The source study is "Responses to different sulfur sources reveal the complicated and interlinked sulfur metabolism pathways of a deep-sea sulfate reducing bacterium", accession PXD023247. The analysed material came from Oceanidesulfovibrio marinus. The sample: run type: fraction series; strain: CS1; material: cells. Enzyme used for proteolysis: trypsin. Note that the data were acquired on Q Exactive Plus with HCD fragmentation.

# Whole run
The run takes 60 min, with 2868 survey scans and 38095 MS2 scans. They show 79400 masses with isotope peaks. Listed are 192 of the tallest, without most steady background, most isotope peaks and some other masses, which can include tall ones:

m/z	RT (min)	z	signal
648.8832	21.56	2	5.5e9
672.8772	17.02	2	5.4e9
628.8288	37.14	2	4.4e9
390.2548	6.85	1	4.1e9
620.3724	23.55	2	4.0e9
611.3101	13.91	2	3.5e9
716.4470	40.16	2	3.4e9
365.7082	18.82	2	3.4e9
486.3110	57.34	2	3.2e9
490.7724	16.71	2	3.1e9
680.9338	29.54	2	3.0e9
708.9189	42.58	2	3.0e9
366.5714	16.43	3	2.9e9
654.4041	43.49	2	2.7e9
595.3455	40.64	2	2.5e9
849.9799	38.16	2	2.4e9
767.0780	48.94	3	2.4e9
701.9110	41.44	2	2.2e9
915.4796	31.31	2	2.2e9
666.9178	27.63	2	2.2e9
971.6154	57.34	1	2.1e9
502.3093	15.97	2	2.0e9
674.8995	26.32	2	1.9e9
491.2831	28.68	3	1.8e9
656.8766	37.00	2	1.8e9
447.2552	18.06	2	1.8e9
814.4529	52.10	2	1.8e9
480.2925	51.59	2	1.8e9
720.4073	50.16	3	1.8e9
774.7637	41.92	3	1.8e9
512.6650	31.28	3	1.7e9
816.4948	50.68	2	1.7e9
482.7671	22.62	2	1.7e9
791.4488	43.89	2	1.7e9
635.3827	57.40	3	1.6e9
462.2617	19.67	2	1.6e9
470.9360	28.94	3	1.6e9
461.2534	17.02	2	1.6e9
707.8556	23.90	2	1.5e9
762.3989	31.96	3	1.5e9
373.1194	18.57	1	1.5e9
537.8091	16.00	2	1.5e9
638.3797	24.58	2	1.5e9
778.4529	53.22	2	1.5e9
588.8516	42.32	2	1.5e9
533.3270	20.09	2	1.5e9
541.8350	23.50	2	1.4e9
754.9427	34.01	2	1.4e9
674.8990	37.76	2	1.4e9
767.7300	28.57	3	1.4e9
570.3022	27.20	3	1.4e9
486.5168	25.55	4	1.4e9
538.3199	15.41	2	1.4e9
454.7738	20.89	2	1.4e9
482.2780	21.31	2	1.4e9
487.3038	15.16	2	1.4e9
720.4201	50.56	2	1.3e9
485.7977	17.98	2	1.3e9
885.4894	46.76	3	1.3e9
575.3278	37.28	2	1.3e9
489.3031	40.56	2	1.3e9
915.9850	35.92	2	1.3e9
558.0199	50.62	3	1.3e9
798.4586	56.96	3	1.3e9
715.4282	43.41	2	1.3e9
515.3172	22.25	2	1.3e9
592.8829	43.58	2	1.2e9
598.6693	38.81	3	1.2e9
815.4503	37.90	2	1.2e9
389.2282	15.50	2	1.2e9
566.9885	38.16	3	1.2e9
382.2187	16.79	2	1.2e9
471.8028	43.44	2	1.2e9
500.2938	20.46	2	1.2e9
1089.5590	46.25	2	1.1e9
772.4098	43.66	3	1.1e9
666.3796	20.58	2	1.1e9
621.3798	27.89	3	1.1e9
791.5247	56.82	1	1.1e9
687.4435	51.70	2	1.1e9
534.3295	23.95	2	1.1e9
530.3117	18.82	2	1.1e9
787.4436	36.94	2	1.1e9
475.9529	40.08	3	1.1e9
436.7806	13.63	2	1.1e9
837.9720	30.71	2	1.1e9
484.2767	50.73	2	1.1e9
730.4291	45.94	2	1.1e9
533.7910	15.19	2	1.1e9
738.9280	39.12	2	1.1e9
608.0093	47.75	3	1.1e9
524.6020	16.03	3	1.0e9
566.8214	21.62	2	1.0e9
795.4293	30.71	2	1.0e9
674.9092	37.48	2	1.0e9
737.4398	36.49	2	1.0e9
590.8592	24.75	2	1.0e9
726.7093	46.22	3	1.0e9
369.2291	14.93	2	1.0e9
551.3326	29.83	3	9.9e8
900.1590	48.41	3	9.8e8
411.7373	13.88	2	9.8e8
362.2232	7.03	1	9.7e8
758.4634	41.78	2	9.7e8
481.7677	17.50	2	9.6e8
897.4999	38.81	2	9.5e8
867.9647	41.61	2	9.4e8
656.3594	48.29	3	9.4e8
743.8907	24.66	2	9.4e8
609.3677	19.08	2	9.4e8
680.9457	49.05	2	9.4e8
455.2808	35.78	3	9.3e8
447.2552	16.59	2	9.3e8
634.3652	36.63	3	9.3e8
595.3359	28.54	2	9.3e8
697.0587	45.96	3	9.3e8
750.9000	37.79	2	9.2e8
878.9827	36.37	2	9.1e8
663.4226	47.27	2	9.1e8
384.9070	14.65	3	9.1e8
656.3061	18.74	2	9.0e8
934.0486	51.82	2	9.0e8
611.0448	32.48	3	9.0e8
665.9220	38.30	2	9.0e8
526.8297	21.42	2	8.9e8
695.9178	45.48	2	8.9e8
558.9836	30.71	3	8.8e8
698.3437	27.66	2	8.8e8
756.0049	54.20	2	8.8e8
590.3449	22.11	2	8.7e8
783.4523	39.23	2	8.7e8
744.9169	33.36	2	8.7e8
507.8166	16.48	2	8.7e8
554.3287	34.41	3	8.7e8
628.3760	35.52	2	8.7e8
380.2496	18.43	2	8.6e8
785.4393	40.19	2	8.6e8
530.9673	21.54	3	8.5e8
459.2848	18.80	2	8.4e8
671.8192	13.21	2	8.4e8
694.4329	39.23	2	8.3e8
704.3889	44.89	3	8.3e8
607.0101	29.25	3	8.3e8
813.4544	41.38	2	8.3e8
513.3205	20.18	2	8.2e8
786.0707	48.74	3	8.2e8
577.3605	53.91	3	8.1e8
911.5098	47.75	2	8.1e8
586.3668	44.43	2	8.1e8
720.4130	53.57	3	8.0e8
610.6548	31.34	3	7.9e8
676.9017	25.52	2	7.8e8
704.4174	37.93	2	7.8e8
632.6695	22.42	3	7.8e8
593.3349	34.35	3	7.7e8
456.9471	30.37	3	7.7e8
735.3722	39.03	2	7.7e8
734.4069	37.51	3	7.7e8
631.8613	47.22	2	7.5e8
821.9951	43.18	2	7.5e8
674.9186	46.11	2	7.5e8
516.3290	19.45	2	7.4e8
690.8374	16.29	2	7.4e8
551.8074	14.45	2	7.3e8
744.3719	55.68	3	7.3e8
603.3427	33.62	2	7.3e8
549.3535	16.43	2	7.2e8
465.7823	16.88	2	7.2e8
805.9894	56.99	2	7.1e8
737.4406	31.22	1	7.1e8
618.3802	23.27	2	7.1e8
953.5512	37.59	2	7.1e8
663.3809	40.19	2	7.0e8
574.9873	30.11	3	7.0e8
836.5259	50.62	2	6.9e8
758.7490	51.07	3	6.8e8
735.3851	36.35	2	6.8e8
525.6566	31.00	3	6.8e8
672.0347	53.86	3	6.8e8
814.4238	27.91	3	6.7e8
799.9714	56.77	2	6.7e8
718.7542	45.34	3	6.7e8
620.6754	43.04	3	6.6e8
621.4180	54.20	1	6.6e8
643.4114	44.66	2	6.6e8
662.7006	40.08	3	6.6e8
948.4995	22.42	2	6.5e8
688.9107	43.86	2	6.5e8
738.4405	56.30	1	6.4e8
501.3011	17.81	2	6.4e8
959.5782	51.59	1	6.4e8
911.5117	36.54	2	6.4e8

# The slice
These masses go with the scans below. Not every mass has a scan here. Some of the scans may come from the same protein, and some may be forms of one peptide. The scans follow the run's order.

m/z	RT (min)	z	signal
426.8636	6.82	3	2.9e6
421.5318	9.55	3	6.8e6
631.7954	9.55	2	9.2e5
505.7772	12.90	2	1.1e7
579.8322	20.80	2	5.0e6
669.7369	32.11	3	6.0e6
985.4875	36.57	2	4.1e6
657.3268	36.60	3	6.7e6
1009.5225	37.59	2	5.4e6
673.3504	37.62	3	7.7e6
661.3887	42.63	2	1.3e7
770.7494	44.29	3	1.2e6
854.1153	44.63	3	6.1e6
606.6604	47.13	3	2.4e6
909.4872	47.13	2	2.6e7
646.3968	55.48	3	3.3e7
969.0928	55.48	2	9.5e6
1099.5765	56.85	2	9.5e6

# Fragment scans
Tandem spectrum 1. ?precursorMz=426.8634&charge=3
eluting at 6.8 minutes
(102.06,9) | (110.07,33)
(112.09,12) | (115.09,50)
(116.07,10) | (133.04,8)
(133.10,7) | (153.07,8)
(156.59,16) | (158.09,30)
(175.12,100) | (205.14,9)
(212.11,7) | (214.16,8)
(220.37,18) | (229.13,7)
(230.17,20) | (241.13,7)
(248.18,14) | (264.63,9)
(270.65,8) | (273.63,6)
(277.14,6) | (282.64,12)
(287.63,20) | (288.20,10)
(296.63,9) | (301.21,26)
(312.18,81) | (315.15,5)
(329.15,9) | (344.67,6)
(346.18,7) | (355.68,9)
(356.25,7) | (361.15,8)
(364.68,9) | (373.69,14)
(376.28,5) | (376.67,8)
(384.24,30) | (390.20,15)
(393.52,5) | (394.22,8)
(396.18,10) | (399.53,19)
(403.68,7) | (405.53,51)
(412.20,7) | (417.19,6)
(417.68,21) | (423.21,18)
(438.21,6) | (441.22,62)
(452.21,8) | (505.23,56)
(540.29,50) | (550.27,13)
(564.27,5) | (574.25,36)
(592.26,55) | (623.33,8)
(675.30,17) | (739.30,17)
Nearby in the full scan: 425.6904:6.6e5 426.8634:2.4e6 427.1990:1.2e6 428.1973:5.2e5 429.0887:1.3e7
Marked peaks: {"y1": 175.12, "y2": 312.18, "y2 2+": 156.59, "y3": 441.22, "y4": 540.29, "y4 2+": 270.65, "b1": 390.20, "b2": 505.23, "b3": 592.26, "b4": 739.30, "y1-NH3": 158.09, "y3-H2O": 423.21, "y3-H2O 2+": 212.11, "y5-CH4SO": 623.33, "b3-H2O": 574.25, "b4-CH4SO": 675.30, "a3": 564.27, "precursor-CH4SO 3+": 405.53, "immonium E": 102.06, "immonium H": 110.07, "immonium R-NH3": 112.09, "immonium C(cam)": 133.04, "cleaved tag": 230.17}
Peptide candidates:
1. [TMT6plex]-C[Carbamidomethyl]DSM[Oxidation]VEHR [0.99]
Protein: Leucine--tRNA ligase (leuS, A0ABX6NDF9)

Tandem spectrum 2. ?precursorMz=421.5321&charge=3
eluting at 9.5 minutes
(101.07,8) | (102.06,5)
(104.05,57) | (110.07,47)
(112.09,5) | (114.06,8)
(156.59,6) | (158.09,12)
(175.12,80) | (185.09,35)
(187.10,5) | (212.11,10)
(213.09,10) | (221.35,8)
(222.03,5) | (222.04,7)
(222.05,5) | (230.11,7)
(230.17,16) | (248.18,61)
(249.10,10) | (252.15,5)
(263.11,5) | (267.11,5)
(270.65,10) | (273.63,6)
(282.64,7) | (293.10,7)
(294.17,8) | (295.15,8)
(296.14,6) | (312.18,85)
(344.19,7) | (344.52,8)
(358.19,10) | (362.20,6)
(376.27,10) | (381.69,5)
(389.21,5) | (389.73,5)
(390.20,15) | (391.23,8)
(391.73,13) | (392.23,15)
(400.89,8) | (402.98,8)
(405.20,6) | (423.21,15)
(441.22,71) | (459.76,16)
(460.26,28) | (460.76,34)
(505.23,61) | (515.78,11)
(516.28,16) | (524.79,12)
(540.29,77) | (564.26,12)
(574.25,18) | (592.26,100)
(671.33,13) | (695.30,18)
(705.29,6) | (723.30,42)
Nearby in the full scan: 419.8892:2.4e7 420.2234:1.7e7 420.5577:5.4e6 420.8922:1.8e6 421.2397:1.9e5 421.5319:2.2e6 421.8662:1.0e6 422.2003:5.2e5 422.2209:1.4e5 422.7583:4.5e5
Relative to scan 1, this peptide measures about 15.99 Da lighter. Shared peaks include scan 1's b2, b3, y1, y2, y2 2+, y3, y4 and y4 2+. Shifted by that mass: scan 1's b4 to 723.30.
Marked peaks: {"y1": 175.12, "y2": 312.18, "y2 2+": 156.59, "y3": 441.22, "y4": 540.29, "y4 2+": 270.65, "y5": 671.33, "b1": 390.20, "b2": 505.23, "b3": 592.26, "b4": 723.30, "y1-NH3": 158.09, "y2-H2O": 294.17, "y2-NH3": 295.15, "y3-H2O": 423.21, "y3-H2O 2+": 212.11, "b3-H2O": 574.25, "b4-H2O": 705.29, "a3": 564.26, "a4": 695.30, "int. EH-H2O": 249.10, "int. EH": 267.11, "immonium E": 102.06, "immonium M": 104.05, "immonium H": 110.07, "immonium R-NH3": 112.09, "cleaved tag": 230.17}
Peptide candidates:
1. [TMT6plex]-C[Carbamidomethyl]DSMVEHR [0.99]
Protein: Leucine--tRNA ligase (leuS, A0ABX6NDF9)

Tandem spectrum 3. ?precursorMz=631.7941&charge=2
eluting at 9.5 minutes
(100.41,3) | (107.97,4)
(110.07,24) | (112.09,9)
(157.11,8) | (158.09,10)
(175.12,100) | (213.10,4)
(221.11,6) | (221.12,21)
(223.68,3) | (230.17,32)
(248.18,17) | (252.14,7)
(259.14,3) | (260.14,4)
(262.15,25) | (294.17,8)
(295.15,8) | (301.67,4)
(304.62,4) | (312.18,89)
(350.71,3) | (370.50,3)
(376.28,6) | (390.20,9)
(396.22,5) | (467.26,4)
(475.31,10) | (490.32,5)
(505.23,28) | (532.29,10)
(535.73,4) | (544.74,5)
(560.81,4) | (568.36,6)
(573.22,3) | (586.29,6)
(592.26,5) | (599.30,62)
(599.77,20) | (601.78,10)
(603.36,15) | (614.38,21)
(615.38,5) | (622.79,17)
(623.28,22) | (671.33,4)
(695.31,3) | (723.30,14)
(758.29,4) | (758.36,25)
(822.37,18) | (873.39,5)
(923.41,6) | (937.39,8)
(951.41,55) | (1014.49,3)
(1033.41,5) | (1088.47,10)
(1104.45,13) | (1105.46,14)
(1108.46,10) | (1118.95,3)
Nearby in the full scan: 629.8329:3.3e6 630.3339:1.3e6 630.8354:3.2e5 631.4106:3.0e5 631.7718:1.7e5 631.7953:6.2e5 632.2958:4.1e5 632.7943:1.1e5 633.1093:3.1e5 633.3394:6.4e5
The same neutral mass as scan 2, in a different charge state and at about the same time. Recurring here: scan 2's b1, b2, b3, b4, y1, y2 and y5.
Marked peaks: {"y1": 175.12, "y2": 312.18, "y5": 671.33, "y6": 758.36, "y7": 873.39, "b1": 390.20, "b2": 505.23, "b3": 592.26, "b4": 723.30, "b5": 822.37, "b6": 951.41, "b7": 1088.47, "b7 2+": 544.74, "y1-H2O": 157.11, "y1-NH3": 158.09, "y2-H2O": 294.17, "y2-NH3": 295.15, "b7-H2O 2+": 535.73, "a6": 923.41, "precursor-H2O 2+": 622.79, "precursor-NH3 2+": 623.28, "immonium H": 110.07, "immonium R-NH3": 112.09, "cleaved tag": 230.17}
Peptide candidates:
1. [TMT6plex]-C[Carbamidomethyl]DSMVEHR [0.99]
Protein: Leucine--tRNA ligase (leuS, A0ABX6NDF9)

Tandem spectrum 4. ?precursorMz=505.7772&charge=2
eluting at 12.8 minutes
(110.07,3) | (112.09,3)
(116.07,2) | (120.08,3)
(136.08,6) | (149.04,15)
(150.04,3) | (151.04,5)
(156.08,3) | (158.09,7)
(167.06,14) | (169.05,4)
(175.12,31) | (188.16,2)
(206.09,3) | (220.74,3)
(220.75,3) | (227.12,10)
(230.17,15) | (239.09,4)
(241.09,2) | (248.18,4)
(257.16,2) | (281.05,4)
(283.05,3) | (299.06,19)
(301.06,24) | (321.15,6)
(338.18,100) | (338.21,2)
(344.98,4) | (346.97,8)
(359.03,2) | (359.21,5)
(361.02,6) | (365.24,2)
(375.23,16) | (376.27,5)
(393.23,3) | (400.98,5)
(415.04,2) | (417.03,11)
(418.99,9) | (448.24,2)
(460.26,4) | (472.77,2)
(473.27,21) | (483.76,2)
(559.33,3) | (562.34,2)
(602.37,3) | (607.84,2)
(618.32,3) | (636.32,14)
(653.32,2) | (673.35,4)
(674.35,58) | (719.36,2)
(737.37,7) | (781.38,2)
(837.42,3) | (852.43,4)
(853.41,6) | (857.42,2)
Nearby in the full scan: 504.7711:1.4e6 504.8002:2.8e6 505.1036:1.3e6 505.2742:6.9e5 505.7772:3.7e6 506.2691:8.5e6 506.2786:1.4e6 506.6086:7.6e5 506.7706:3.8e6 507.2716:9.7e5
Marked peaks: {"y1": 175.12, "y3": 375.23, "y6": 618.32, "b1": 393.23, "b4": 636.32, "b5": 737.37, "y1-NH3": 158.09, "y2-NH3": 257.16, "b5-H2O": 719.36, "a1": 365.24, "immonium R-NH3": 112.09, "immonium Y": 136.08, "cleaved tag": 230.17}
Peptide candidates:
1. [TMT6plex]-YGADTVR [0.95]
Protein: Leucine--tRNA ligase (leuS, A0ABX6NDF9)

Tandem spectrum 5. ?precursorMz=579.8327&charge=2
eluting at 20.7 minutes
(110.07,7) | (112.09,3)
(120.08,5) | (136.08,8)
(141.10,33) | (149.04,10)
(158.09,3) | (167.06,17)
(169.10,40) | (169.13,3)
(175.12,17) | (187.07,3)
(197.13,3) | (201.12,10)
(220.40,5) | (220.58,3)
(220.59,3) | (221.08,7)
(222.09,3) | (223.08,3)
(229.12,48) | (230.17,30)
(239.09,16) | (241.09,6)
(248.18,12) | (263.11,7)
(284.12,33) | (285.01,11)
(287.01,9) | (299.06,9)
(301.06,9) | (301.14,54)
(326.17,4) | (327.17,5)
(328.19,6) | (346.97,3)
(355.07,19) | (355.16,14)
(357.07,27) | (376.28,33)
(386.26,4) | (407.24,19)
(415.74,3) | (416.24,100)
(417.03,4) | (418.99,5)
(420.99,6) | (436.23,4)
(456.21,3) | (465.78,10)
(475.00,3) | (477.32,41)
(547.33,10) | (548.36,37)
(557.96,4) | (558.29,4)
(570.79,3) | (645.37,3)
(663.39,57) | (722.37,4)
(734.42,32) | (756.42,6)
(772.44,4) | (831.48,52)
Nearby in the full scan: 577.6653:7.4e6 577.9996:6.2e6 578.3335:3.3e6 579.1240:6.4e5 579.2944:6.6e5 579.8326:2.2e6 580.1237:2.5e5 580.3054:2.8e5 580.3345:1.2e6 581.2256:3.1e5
Marked peaks: {"y1": 376.28, "y2": 477.32, "y3": 548.36, "y4": 663.39, "y5": 734.42, "y6": 831.48, "y6 2+": 416.24, "y7 2+": 465.78, "b2": 229.12, "b3": 328.19, "y4-H2O": 645.37, "a2": 201.12, "int. PA-CO": 141.10, "int. PA": 169.10, "int. VP-CO": 169.13, "int. AD": 187.07, "int. VP": 197.13, "int. PAD": 284.12, "int. PADA": 355.16, "int. PADAT": 456.21, "cleaved tag": 230.17}
Peptide candidates:
1. IDVPADATK[TMT6plex] [0.99]
Protein: Leucine--tRNA ligase (leuS, A0ABX6NDF9)

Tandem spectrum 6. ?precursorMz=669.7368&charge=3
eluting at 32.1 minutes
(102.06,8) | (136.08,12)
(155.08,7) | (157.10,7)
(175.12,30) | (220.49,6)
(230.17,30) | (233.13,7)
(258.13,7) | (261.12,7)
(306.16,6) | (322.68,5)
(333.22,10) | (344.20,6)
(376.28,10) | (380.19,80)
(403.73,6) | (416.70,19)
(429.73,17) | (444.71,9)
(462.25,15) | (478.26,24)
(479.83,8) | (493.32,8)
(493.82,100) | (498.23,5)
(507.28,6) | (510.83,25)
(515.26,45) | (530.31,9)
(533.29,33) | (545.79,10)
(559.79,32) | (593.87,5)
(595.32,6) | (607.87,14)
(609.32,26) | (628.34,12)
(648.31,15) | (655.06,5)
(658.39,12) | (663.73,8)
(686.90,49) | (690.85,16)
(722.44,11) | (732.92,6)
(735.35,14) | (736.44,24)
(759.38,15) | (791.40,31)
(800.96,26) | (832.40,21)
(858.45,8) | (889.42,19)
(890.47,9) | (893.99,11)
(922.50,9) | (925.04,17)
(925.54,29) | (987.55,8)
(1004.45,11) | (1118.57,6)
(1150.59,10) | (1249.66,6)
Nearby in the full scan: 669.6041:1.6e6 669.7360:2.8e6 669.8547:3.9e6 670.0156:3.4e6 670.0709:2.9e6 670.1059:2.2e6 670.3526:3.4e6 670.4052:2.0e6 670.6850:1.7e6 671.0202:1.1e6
Marked peaks: {"y1": 376.28, "y5 2+": 510.83, "y9 2+": 732.92, "b7": 987.55, "precursor-H2O 3+": 663.73, "immonium E": 102.06, "cleaved tag": 230.17}
Peptide candidates:
1. [TMT6plex]-TVLSIEDK[TMT6plex]GETK[TMT6plex] [0.90]
Protein: FAD-binding protein (E8L03_13125, A0ABX6NM56)

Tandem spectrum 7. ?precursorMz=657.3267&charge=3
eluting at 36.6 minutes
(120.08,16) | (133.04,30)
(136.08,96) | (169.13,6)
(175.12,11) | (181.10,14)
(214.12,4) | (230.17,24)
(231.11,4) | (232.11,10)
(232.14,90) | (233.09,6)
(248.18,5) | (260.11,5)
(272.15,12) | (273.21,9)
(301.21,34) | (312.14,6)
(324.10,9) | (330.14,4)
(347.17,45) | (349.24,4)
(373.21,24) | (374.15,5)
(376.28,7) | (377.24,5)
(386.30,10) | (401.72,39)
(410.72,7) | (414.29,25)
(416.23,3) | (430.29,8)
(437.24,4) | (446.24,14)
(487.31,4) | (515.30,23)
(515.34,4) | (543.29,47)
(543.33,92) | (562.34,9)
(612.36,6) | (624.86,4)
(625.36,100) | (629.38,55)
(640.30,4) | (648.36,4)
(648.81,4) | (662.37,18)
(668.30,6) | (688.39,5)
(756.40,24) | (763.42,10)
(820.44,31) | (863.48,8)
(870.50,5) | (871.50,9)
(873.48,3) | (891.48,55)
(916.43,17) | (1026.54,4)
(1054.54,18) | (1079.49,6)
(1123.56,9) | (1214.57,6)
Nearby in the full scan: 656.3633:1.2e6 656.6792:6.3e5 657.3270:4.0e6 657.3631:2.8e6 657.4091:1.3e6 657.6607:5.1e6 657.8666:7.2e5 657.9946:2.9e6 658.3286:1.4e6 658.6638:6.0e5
Marked peaks: {"y1": 175.12, "y2": 232.14, "y3": 347.17, "y4": 446.24, "y5": 543.29, "y5 2+": 272.15, "y7": 756.40, "y8": 916.43, "y9": 1079.49, "b2": 416.23, "b3": 515.30, "b4": 662.37, "b5": 763.42, "b6": 820.44, "b7": 891.48, "b8": 1054.54, "b9": 1214.57, "y3-NH3": 330.14, "a3": 487.31, "a7": 863.48, "a8": 1026.54, "int. VN": 214.12, "int. C[Carbamidomethyl]V-CO": 232.11, "int. C[Carbamidomethyl]V": 260.11, "int. YC[Carbamidomethyl]": 324.10, "int. C[Carbamidomethyl]VN": 374.15, "immonium F": 120.08, "immonium C(cam)": 133.04, "immonium Y": 136.08, "cleaved tag": 230.17}
Peptide candidates:
1. [TMT6plex]-EGVFTGAYC[Carbamidomethyl]VNPVN[Deamidated]GR [0.99]
Protein: Leucine--tRNA ligase (leuS, A0ABX6NDF9)

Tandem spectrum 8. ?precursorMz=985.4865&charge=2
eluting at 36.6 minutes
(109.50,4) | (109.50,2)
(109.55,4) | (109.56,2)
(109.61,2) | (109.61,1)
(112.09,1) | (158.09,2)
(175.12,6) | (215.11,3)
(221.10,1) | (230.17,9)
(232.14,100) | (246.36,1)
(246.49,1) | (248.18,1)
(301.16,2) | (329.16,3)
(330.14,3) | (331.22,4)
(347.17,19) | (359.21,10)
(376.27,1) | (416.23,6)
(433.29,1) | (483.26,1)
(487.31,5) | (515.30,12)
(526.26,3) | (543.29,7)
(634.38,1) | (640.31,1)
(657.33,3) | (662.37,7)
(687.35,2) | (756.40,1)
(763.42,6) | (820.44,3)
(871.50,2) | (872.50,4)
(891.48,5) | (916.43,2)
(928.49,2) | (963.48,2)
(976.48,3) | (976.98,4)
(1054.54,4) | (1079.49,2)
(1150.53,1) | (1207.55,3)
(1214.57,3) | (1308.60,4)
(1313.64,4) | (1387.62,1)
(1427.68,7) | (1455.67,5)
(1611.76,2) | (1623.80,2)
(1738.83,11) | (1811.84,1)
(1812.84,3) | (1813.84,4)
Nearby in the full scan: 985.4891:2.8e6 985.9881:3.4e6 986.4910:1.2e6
The same neutral mass as scan 7, at another charge and at about the same time. Shared peaks include that scan's b9, y1, y2, y3, y5, y7, y8 and y9.
Marked peaks: {"y1": 175.12, "y2": 232.14, "y3": 347.17, "y5": 543.29, "y6": 657.33, "y7": 756.40, "y8": 916.43, "y9": 1079.49, "y10": 1150.53, "y11": 1207.55, "y12": 1308.60, "y13": 1455.67, "y15": 1611.76, "b1": 359.21, "b2": 416.23, "b3": 515.30, "b4": 662.37, "b5": 763.42, "b6": 820.44, "b7": 891.48, "b8": 1054.54, "b9": 1214.57, "b10": 1313.64, "b11": 1427.68, "b13": 1623.80, "b14": 1738.83, "y1-NH3": 158.09, "y2-NH3": 215.11, "y3-H2O": 329.16, "y3-NH3": 330.14, "y5-NH3": 526.26, "y6-NH3": 640.31, "a1": 331.22, "a3": 487.31, "a4": 634.38, "precursor-H2O 2+": 976.48, "precursor-NH3 2+": 976.98, "immonium R-NH3": 112.09, "cleaved tag": 230.17}
Peptide candidates:
1. [TMT6plex]-EGVFTGAYC[Carbamidomethyl]VNPVN[Deamidated]GR [0.99]
Protein: Leucine--tRNA ligase (leuS, A0ABX6NDF9)

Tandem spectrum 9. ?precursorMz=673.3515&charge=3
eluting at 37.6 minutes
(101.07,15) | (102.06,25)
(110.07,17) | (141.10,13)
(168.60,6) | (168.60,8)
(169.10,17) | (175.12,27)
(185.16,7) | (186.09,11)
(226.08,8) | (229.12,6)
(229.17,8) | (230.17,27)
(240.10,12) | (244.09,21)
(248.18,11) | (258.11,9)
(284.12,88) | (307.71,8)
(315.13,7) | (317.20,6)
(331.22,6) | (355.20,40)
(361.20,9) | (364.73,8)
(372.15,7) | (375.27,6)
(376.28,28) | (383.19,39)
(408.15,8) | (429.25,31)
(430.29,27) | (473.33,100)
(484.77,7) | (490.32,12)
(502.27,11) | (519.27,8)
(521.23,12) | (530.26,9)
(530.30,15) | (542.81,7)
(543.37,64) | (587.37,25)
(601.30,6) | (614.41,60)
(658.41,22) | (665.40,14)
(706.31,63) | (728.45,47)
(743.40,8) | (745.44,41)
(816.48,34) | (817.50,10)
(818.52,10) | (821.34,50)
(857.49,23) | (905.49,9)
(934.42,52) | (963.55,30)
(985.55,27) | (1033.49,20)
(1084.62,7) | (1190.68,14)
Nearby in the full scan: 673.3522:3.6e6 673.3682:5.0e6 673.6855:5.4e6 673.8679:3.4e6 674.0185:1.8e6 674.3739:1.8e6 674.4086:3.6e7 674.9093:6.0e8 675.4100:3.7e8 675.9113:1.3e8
Marked peaks: {"y1": 175.12, "y2": 361.20, "y3": 521.23, "y5": 706.31, "y6": 821.34, "y7": 934.42, "y8": 1033.49, "y13 3+": 530.26, "b1": 331.22, "b2": 430.29, "b3": 543.37, "b4": 614.41, "b5": 728.45, "b6": 857.49, "b7": 985.55, "b8": 1084.62, "int. ANE": 315.13, "int. NEQ": 372.15, "immonium Q": 101.07, "immonium E": 102.06, "cleaved tag": 230.17}
Peptide candidates:
1. [TMT6plex]-TVLANEQVIDGQC[Carbamidomethyl]WR [0.99]
Protein: Leucine--tRNA ligase (leuS, A0ABX6NDF9)

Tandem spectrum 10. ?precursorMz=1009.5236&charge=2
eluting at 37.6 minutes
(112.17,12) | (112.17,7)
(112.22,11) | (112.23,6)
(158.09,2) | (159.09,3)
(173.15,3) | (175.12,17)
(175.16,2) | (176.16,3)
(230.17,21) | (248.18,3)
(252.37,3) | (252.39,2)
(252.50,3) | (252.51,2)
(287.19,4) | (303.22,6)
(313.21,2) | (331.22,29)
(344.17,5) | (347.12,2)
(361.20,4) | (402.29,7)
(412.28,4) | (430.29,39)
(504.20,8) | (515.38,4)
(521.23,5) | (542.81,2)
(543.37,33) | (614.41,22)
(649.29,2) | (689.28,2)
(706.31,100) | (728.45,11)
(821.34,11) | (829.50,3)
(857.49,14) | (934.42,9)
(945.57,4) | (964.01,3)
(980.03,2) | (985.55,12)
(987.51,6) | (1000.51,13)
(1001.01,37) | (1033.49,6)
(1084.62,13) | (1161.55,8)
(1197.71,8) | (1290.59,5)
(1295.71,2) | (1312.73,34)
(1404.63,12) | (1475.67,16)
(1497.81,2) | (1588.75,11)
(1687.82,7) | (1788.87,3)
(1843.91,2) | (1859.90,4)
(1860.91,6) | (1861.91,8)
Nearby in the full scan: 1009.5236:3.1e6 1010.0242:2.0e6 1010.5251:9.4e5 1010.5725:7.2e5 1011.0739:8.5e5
Same neutral mass as scan 9, at another charge and at about the same time. The peaks in common include scan 9's b8, y1, y2, y3, y5, y6, y7 and y8.
Marked peaks: {"y1": 175.12, "y2": 361.20, "y3": 521.23, "y4": 649.29, "y5": 706.31, "y6": 821.34, "y7": 934.42, "y8": 1033.49, "y9": 1161.55, "y10": 1290.59, "y11": 1404.63, "y12": 1475.67, "y13": 1588.75, "y14": 1687.82, "b1": 331.22, "b2": 430.29, "b3": 543.37, "b4": 614.41, "b5": 728.45, "b6": 857.49, "b7": 985.55, "b8": 1084.62, "b9": 1197.71, "b10": 1312.73, "b12": 1497.81, "b14": 1843.91, "y1-NH3": 158.09, "y2-NH3": 344.17, "y3-NH3": 504.20, "y5-NH3": 689.28, "b2-H2O": 412.28, "b10-NH3": 1295.71, "a1": 303.22, "a2": 402.29, "a3": 515.38, "a6": 829.50, "precursor-H2O 2+": 1000.51, "precursor-NH3 2+": 1001.01, "int. C[Carbamidomethyl]W": 347.12, "immonium W": 159.09, "cleaved tag": 230.17}
Peptide candidates:
1. [TMT6plex]-TVLANEQVIDGQC[Carbamidomethyl]WR [0.99]
Protein: Leucine--tRNA ligase (leuS, A0ABX6NDF9)

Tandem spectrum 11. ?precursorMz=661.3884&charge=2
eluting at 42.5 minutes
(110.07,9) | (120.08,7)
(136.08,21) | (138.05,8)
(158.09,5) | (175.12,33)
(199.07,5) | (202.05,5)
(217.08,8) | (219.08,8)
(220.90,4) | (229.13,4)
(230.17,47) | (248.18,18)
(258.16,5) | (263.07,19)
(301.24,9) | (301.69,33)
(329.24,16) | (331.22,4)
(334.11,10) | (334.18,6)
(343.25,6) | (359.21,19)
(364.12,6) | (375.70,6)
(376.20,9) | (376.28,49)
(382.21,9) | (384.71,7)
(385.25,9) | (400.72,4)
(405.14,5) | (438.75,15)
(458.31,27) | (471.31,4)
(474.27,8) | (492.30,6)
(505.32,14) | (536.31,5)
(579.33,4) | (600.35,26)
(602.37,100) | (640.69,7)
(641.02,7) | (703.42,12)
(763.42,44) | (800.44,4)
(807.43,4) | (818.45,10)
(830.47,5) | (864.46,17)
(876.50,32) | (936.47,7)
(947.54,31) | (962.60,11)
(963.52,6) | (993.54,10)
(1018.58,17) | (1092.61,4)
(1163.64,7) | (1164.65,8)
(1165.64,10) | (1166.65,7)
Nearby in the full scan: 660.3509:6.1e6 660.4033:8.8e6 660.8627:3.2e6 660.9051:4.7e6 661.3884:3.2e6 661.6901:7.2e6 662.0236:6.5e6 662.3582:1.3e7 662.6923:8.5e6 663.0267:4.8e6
Marked peaks: {"y1": 175.12, "y4": 458.31, "y8": 830.47, "y9": 993.54, "b1": 329.24, "b2": 492.30, "b3": 579.33, "b6": 864.46, "y1-NH3": 158.09, "y2-NH3": 229.13, "a1": 301.24, "immonium Y": 136.08, "cleaved tag": 230.17}
Peptide candidates:
1. [TMT6plex]-VYSIGDVLAR [0.99]
Protein: Leucine--tRNA ligase (leuS, A0ABX6NDF9)
Looks chimeric with: [TMT6plex]-IQEYLAAM[Oxidation]DTPEK[TMT6plex] (3+, m/z 661.69): y1 376.28, b2 471.31, y2 505.32, b3 600.35, y3 602.37, y4 703.42, b4 763.42, y5 818.45, b5 876.50, b6 947.54, b7 1018.58

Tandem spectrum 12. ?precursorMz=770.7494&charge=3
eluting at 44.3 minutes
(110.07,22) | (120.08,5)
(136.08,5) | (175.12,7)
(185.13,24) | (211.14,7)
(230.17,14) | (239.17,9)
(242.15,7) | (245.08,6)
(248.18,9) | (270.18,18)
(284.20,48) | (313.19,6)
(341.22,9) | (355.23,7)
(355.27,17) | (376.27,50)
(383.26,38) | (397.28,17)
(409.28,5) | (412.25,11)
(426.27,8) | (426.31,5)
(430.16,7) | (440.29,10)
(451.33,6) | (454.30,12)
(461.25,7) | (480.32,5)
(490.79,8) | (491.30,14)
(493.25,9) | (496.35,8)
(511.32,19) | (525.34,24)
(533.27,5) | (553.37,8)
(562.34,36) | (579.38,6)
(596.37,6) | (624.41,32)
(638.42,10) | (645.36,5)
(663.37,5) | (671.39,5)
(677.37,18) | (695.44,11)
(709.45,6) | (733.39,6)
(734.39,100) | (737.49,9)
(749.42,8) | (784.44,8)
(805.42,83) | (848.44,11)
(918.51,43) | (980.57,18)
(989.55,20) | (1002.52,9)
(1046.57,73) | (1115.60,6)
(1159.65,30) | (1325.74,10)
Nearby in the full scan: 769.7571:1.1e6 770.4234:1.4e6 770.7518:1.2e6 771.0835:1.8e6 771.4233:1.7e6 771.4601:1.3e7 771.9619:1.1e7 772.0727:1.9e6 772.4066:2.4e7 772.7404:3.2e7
Marked peaks: {"y1": 175.12, "y5": 533.27, "y9": 1002.52, "y10": 1115.60, "y12": 1325.74, "y12 2+": 663.37, "b6": 848.44, "b7 2+": 493.25, "b6-CH4SO": 784.44, "precursor-CH4SO 3+": 749.42, "immonium H": 110.07, "cleaved tag": 230.17}
Peptide candidates:
1. [TMT6plex]-M[Oxidation]SLAAEHPLIEQLVAGTER [0.35]
Protein: Leucine--tRNA ligase (leuS, A0ABX6NDF9), if the peptide is right

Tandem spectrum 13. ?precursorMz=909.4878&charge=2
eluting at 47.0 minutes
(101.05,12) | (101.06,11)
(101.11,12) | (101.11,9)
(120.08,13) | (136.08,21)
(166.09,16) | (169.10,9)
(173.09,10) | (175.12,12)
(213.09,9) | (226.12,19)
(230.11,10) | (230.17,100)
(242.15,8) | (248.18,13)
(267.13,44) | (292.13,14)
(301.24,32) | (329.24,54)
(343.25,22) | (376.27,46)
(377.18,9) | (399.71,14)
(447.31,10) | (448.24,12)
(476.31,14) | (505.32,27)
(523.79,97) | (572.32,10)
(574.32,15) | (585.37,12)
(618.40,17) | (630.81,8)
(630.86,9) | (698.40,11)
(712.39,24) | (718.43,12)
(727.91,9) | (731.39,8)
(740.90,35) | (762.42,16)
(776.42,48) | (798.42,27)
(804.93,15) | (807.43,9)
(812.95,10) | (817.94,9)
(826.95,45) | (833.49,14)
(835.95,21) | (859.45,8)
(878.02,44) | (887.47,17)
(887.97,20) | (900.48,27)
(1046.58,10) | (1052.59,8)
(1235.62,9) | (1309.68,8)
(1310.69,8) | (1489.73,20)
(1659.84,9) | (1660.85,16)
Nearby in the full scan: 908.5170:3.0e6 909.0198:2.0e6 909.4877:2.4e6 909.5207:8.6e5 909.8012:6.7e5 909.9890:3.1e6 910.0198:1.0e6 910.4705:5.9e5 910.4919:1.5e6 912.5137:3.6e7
Marked peaks: {"y1": 166.09, "y2": 267.13, "y13": 1489.73, "b1": 329.24, "b2": 476.31, "b7": 1046.58, "b7 2+": 523.79, "b8 2+": 574.32, "b9 2+": 630.86, "b10 2+": 712.39, "b11 2+": 740.90, "b12 2+": 776.42, "b13 2+": 826.95, "y4-H2O": 377.18, "b13-H2O 2+": 817.94, "a1": 301.24, "precursor-H2O 2+": 900.48, "int. AT": 173.09, "int. PD": 213.09, "int. GAT": 230.11, "int. YGA": 292.13, "immonium F": 120.08, "immonium Y": 136.08, "cleaved tag": 230.17}
Peptide candidates:
1. [TMT6plex]-VFTTRPDTLYGATF [0.99]
Protein: Leucine--tRNA ligase (leuS, A0ABX6NDF9)

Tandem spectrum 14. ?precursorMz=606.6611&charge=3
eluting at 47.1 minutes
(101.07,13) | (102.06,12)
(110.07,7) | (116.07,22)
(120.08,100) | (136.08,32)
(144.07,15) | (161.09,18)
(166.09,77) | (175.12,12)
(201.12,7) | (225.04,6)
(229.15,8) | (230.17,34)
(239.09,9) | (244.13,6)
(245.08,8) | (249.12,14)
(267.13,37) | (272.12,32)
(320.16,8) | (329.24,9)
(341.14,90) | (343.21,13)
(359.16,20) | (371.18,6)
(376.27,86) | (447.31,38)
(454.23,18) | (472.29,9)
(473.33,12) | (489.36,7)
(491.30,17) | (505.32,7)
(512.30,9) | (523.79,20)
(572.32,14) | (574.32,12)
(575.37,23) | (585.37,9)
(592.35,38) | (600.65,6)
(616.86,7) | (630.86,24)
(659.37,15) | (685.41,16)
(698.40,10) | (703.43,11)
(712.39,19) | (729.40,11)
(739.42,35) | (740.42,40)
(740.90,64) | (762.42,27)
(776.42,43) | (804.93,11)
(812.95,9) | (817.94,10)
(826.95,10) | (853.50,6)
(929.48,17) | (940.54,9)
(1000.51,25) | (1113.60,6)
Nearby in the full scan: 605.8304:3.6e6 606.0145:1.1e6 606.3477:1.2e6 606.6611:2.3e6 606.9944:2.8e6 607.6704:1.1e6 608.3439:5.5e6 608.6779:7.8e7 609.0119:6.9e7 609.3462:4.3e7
The same neutral mass as scan 13, in a different charge state and at about the same time. The peaks in common include that scan's b8 2+, b9 2+, b10 2+, b11 2+, b12 2+, b13 2+, y1 and y2.
Marked peaks: {"y1": 166.09, "y2": 267.13, "b1": 329.24, "b7 2+": 523.79, "b8 2+": 574.32, "b9 2+": 630.86, "b10 2+": 712.39, "b11 2+": 740.90, "b12 2+": 776.42, "b13 2+": 826.95, "y2-H2O": 249.12, "y3-H2O": 320.16, "b13-H2O 2+": 817.94, "precursor-H2O 3+": 600.65, "immonium F": 120.08, "immonium Y": 136.08, "cleaved tag": 230.17}
Peptide candidates:
1. [TMT6plex]-VFTTRPDTLYGATF [0.99]
Protein: Leucine--tRNA ligase (leuS, A0ABX6NDF9)

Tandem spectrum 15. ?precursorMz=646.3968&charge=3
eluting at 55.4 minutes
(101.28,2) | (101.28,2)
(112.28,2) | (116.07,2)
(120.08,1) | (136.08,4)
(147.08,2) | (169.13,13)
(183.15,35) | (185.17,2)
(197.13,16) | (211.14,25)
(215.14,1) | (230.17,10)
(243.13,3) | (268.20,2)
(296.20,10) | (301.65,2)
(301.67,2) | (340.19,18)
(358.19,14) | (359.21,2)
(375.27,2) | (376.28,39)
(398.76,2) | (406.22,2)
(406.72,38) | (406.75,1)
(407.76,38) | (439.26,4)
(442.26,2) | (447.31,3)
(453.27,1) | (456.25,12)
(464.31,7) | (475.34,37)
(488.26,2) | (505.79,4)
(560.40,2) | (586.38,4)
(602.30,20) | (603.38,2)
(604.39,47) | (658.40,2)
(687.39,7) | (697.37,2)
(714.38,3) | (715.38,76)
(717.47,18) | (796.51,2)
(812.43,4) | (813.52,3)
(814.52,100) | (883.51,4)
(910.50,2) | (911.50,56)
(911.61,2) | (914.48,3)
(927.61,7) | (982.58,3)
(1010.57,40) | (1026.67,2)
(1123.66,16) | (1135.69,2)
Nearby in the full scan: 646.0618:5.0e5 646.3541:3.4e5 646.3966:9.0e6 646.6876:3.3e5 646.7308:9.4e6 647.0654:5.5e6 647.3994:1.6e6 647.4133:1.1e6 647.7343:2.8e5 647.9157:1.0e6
Marked peaks: {"y1": 376.28, "y2": 475.34, "y3": 604.39, "y4": 717.47, "y5": 814.52, "y5 2+": 407.76, "y6": 927.61, "y6 2+": 464.31, "y7": 1026.67, "b1": 359.21, "b2": 488.26, "b3": 602.30, "b4": 715.38, "b5": 812.43, "b6": 911.50, "b7": 1010.57, "b8": 1123.66, "y3-H2O": 586.38, "y5-H2O": 796.51, "y5-H2O 2+": 398.76, "b4-H2O": 697.37, "a4": 687.39, "a6": 883.51, "a7": 982.58, "int. PV-CO": 169.13, "int. LP-CO": 183.15, "int. PV": 197.13, "int. LP": 211.14, "int. LE-CO": 215.14, "int. LE": 243.13, "int. PVV": 296.20, "int. PLE": 340.19, "int. PLEV": 439.26, "int. LPLE": 453.27, "cleaved tag": 230.17}
Peptide candidates:
1. [TMT6plex]-EENLPVVLPLEVK[TMT6plex] [0.99]
Protein: Leucine--tRNA ligase (leuS, A0ABX6NDF9)

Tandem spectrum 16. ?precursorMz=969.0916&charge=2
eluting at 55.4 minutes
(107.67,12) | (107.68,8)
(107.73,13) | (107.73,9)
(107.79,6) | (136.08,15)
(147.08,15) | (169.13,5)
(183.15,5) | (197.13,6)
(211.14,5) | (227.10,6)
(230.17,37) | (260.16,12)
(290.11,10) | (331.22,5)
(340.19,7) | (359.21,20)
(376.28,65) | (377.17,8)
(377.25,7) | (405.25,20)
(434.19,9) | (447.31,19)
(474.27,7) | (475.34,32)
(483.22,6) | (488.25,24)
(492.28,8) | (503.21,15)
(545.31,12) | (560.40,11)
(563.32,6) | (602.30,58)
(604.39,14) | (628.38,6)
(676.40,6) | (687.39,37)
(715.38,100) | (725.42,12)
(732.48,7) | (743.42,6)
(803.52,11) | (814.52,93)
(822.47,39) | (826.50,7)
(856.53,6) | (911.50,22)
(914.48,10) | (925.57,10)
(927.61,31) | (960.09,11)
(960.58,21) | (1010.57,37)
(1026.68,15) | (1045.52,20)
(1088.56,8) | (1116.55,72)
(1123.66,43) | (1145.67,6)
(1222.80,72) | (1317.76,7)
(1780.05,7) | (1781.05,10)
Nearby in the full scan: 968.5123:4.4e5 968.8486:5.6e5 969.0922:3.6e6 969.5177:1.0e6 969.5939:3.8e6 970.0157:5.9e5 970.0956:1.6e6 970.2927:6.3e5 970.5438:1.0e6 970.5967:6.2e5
Same neutral mass as scan 15, at another charge and at about the same time. Shared peaks include scan 15's b7, b8, y1, y2, y3, y5, y6 and y7.
Marked peaks: {"y1": 376.28, "y2": 475.34, "y3": 604.39, "y5": 814.52, "y6": 927.61, "y7": 1026.68, "y9": 1222.80, "b1": 359.21, "b2": 488.25, "b3": 602.30, "b4": 715.38, "b6": 911.50, "b7": 1010.57, "b8": 1123.66, "a1": 331.22, "a4": 687.39, "precursor-H2O 2+": 960.09, "precursor-NH3 2+": 960.58, "int. PV-CO": 169.13, "int. LP-CO": 183.15, "int. PV": 197.13, "int. LP": 211.14, "int. PLE": 340.19, "cleaved tag": 230.17}
Peptide candidates:
1. [TMT6plex]-EENLPVVLPLEVK[TMT6plex] [0.99]
Protein: Leucine--tRNA ligase (leuS, A0ABX6NDF9)

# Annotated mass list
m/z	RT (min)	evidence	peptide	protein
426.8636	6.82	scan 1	[TMT6plex]-C[Carbamidomethyl]DSM[Oxidation]VEHR	leuS
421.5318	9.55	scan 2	[TMT6plex]-C[Carbamidomethyl]DSMVEHR	leuS
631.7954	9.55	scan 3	[TMT6plex]-C[Carbamidomethyl]DSMVEHR	leuS
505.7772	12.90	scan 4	[TMT6plex]-YGADTVR	leuS
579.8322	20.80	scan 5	IDVPADATK[TMT6plex]	leuS
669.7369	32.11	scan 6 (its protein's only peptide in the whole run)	[TMT6plex]-TVLSIEDK[TMT6plex]GETK[TMT6plex]	FAD-binding protein (A0ABX6NM56) (rests on one peptide)
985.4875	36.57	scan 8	[TMT6plex]-EGVFTGAYC[Carbamidomethyl]VNPVN[Deamidated]GR	leuS
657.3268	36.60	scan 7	[TMT6plex]-EGVFTGAYC[Carbamidomethyl]VNPVN[Deamidated]GR	leuS
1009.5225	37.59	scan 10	[TMT6plex]-TVLANEQVIDGQC[Carbamidomethyl]WR	leuS
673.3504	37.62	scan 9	[TMT6plex]-TVLANEQVIDGQC[Carbamidomethyl]WR	leuS
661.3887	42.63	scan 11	[TMT6plex]-VYSIGDVLAR	leuS
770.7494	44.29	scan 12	[TMT6plex]-M[Oxidation]SLAAEHPLIEQLVAGTER (only a guess)	leuS, if the peptide is right
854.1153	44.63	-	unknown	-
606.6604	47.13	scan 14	[TMT6plex]-VFTTRPDTLYGATF	leuS
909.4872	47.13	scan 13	[TMT6plex]-VFTTRPDTLYGATF	leuS
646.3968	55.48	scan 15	[TMT6plex]-EENLPVVLPLEVK[TMT6plex]	leuS
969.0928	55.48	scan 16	[TMT6plex]-EENLPVVLPLEVK[TMT6plex]	leuS
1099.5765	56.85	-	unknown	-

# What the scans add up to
- Scans 1, 2, 3, 4, 5, 7, 8, 9, 10, 11, 13, 14, 15 and 16: 8 peptides of Leucine--tRNA ligase (leuS, A0ABX6NDF9). These scans cover residues 54-63, 163-185, 246-259, 305-320, 452-464, 601-607 and 790-798 of its 836 residues. Scan 12 may belong here too.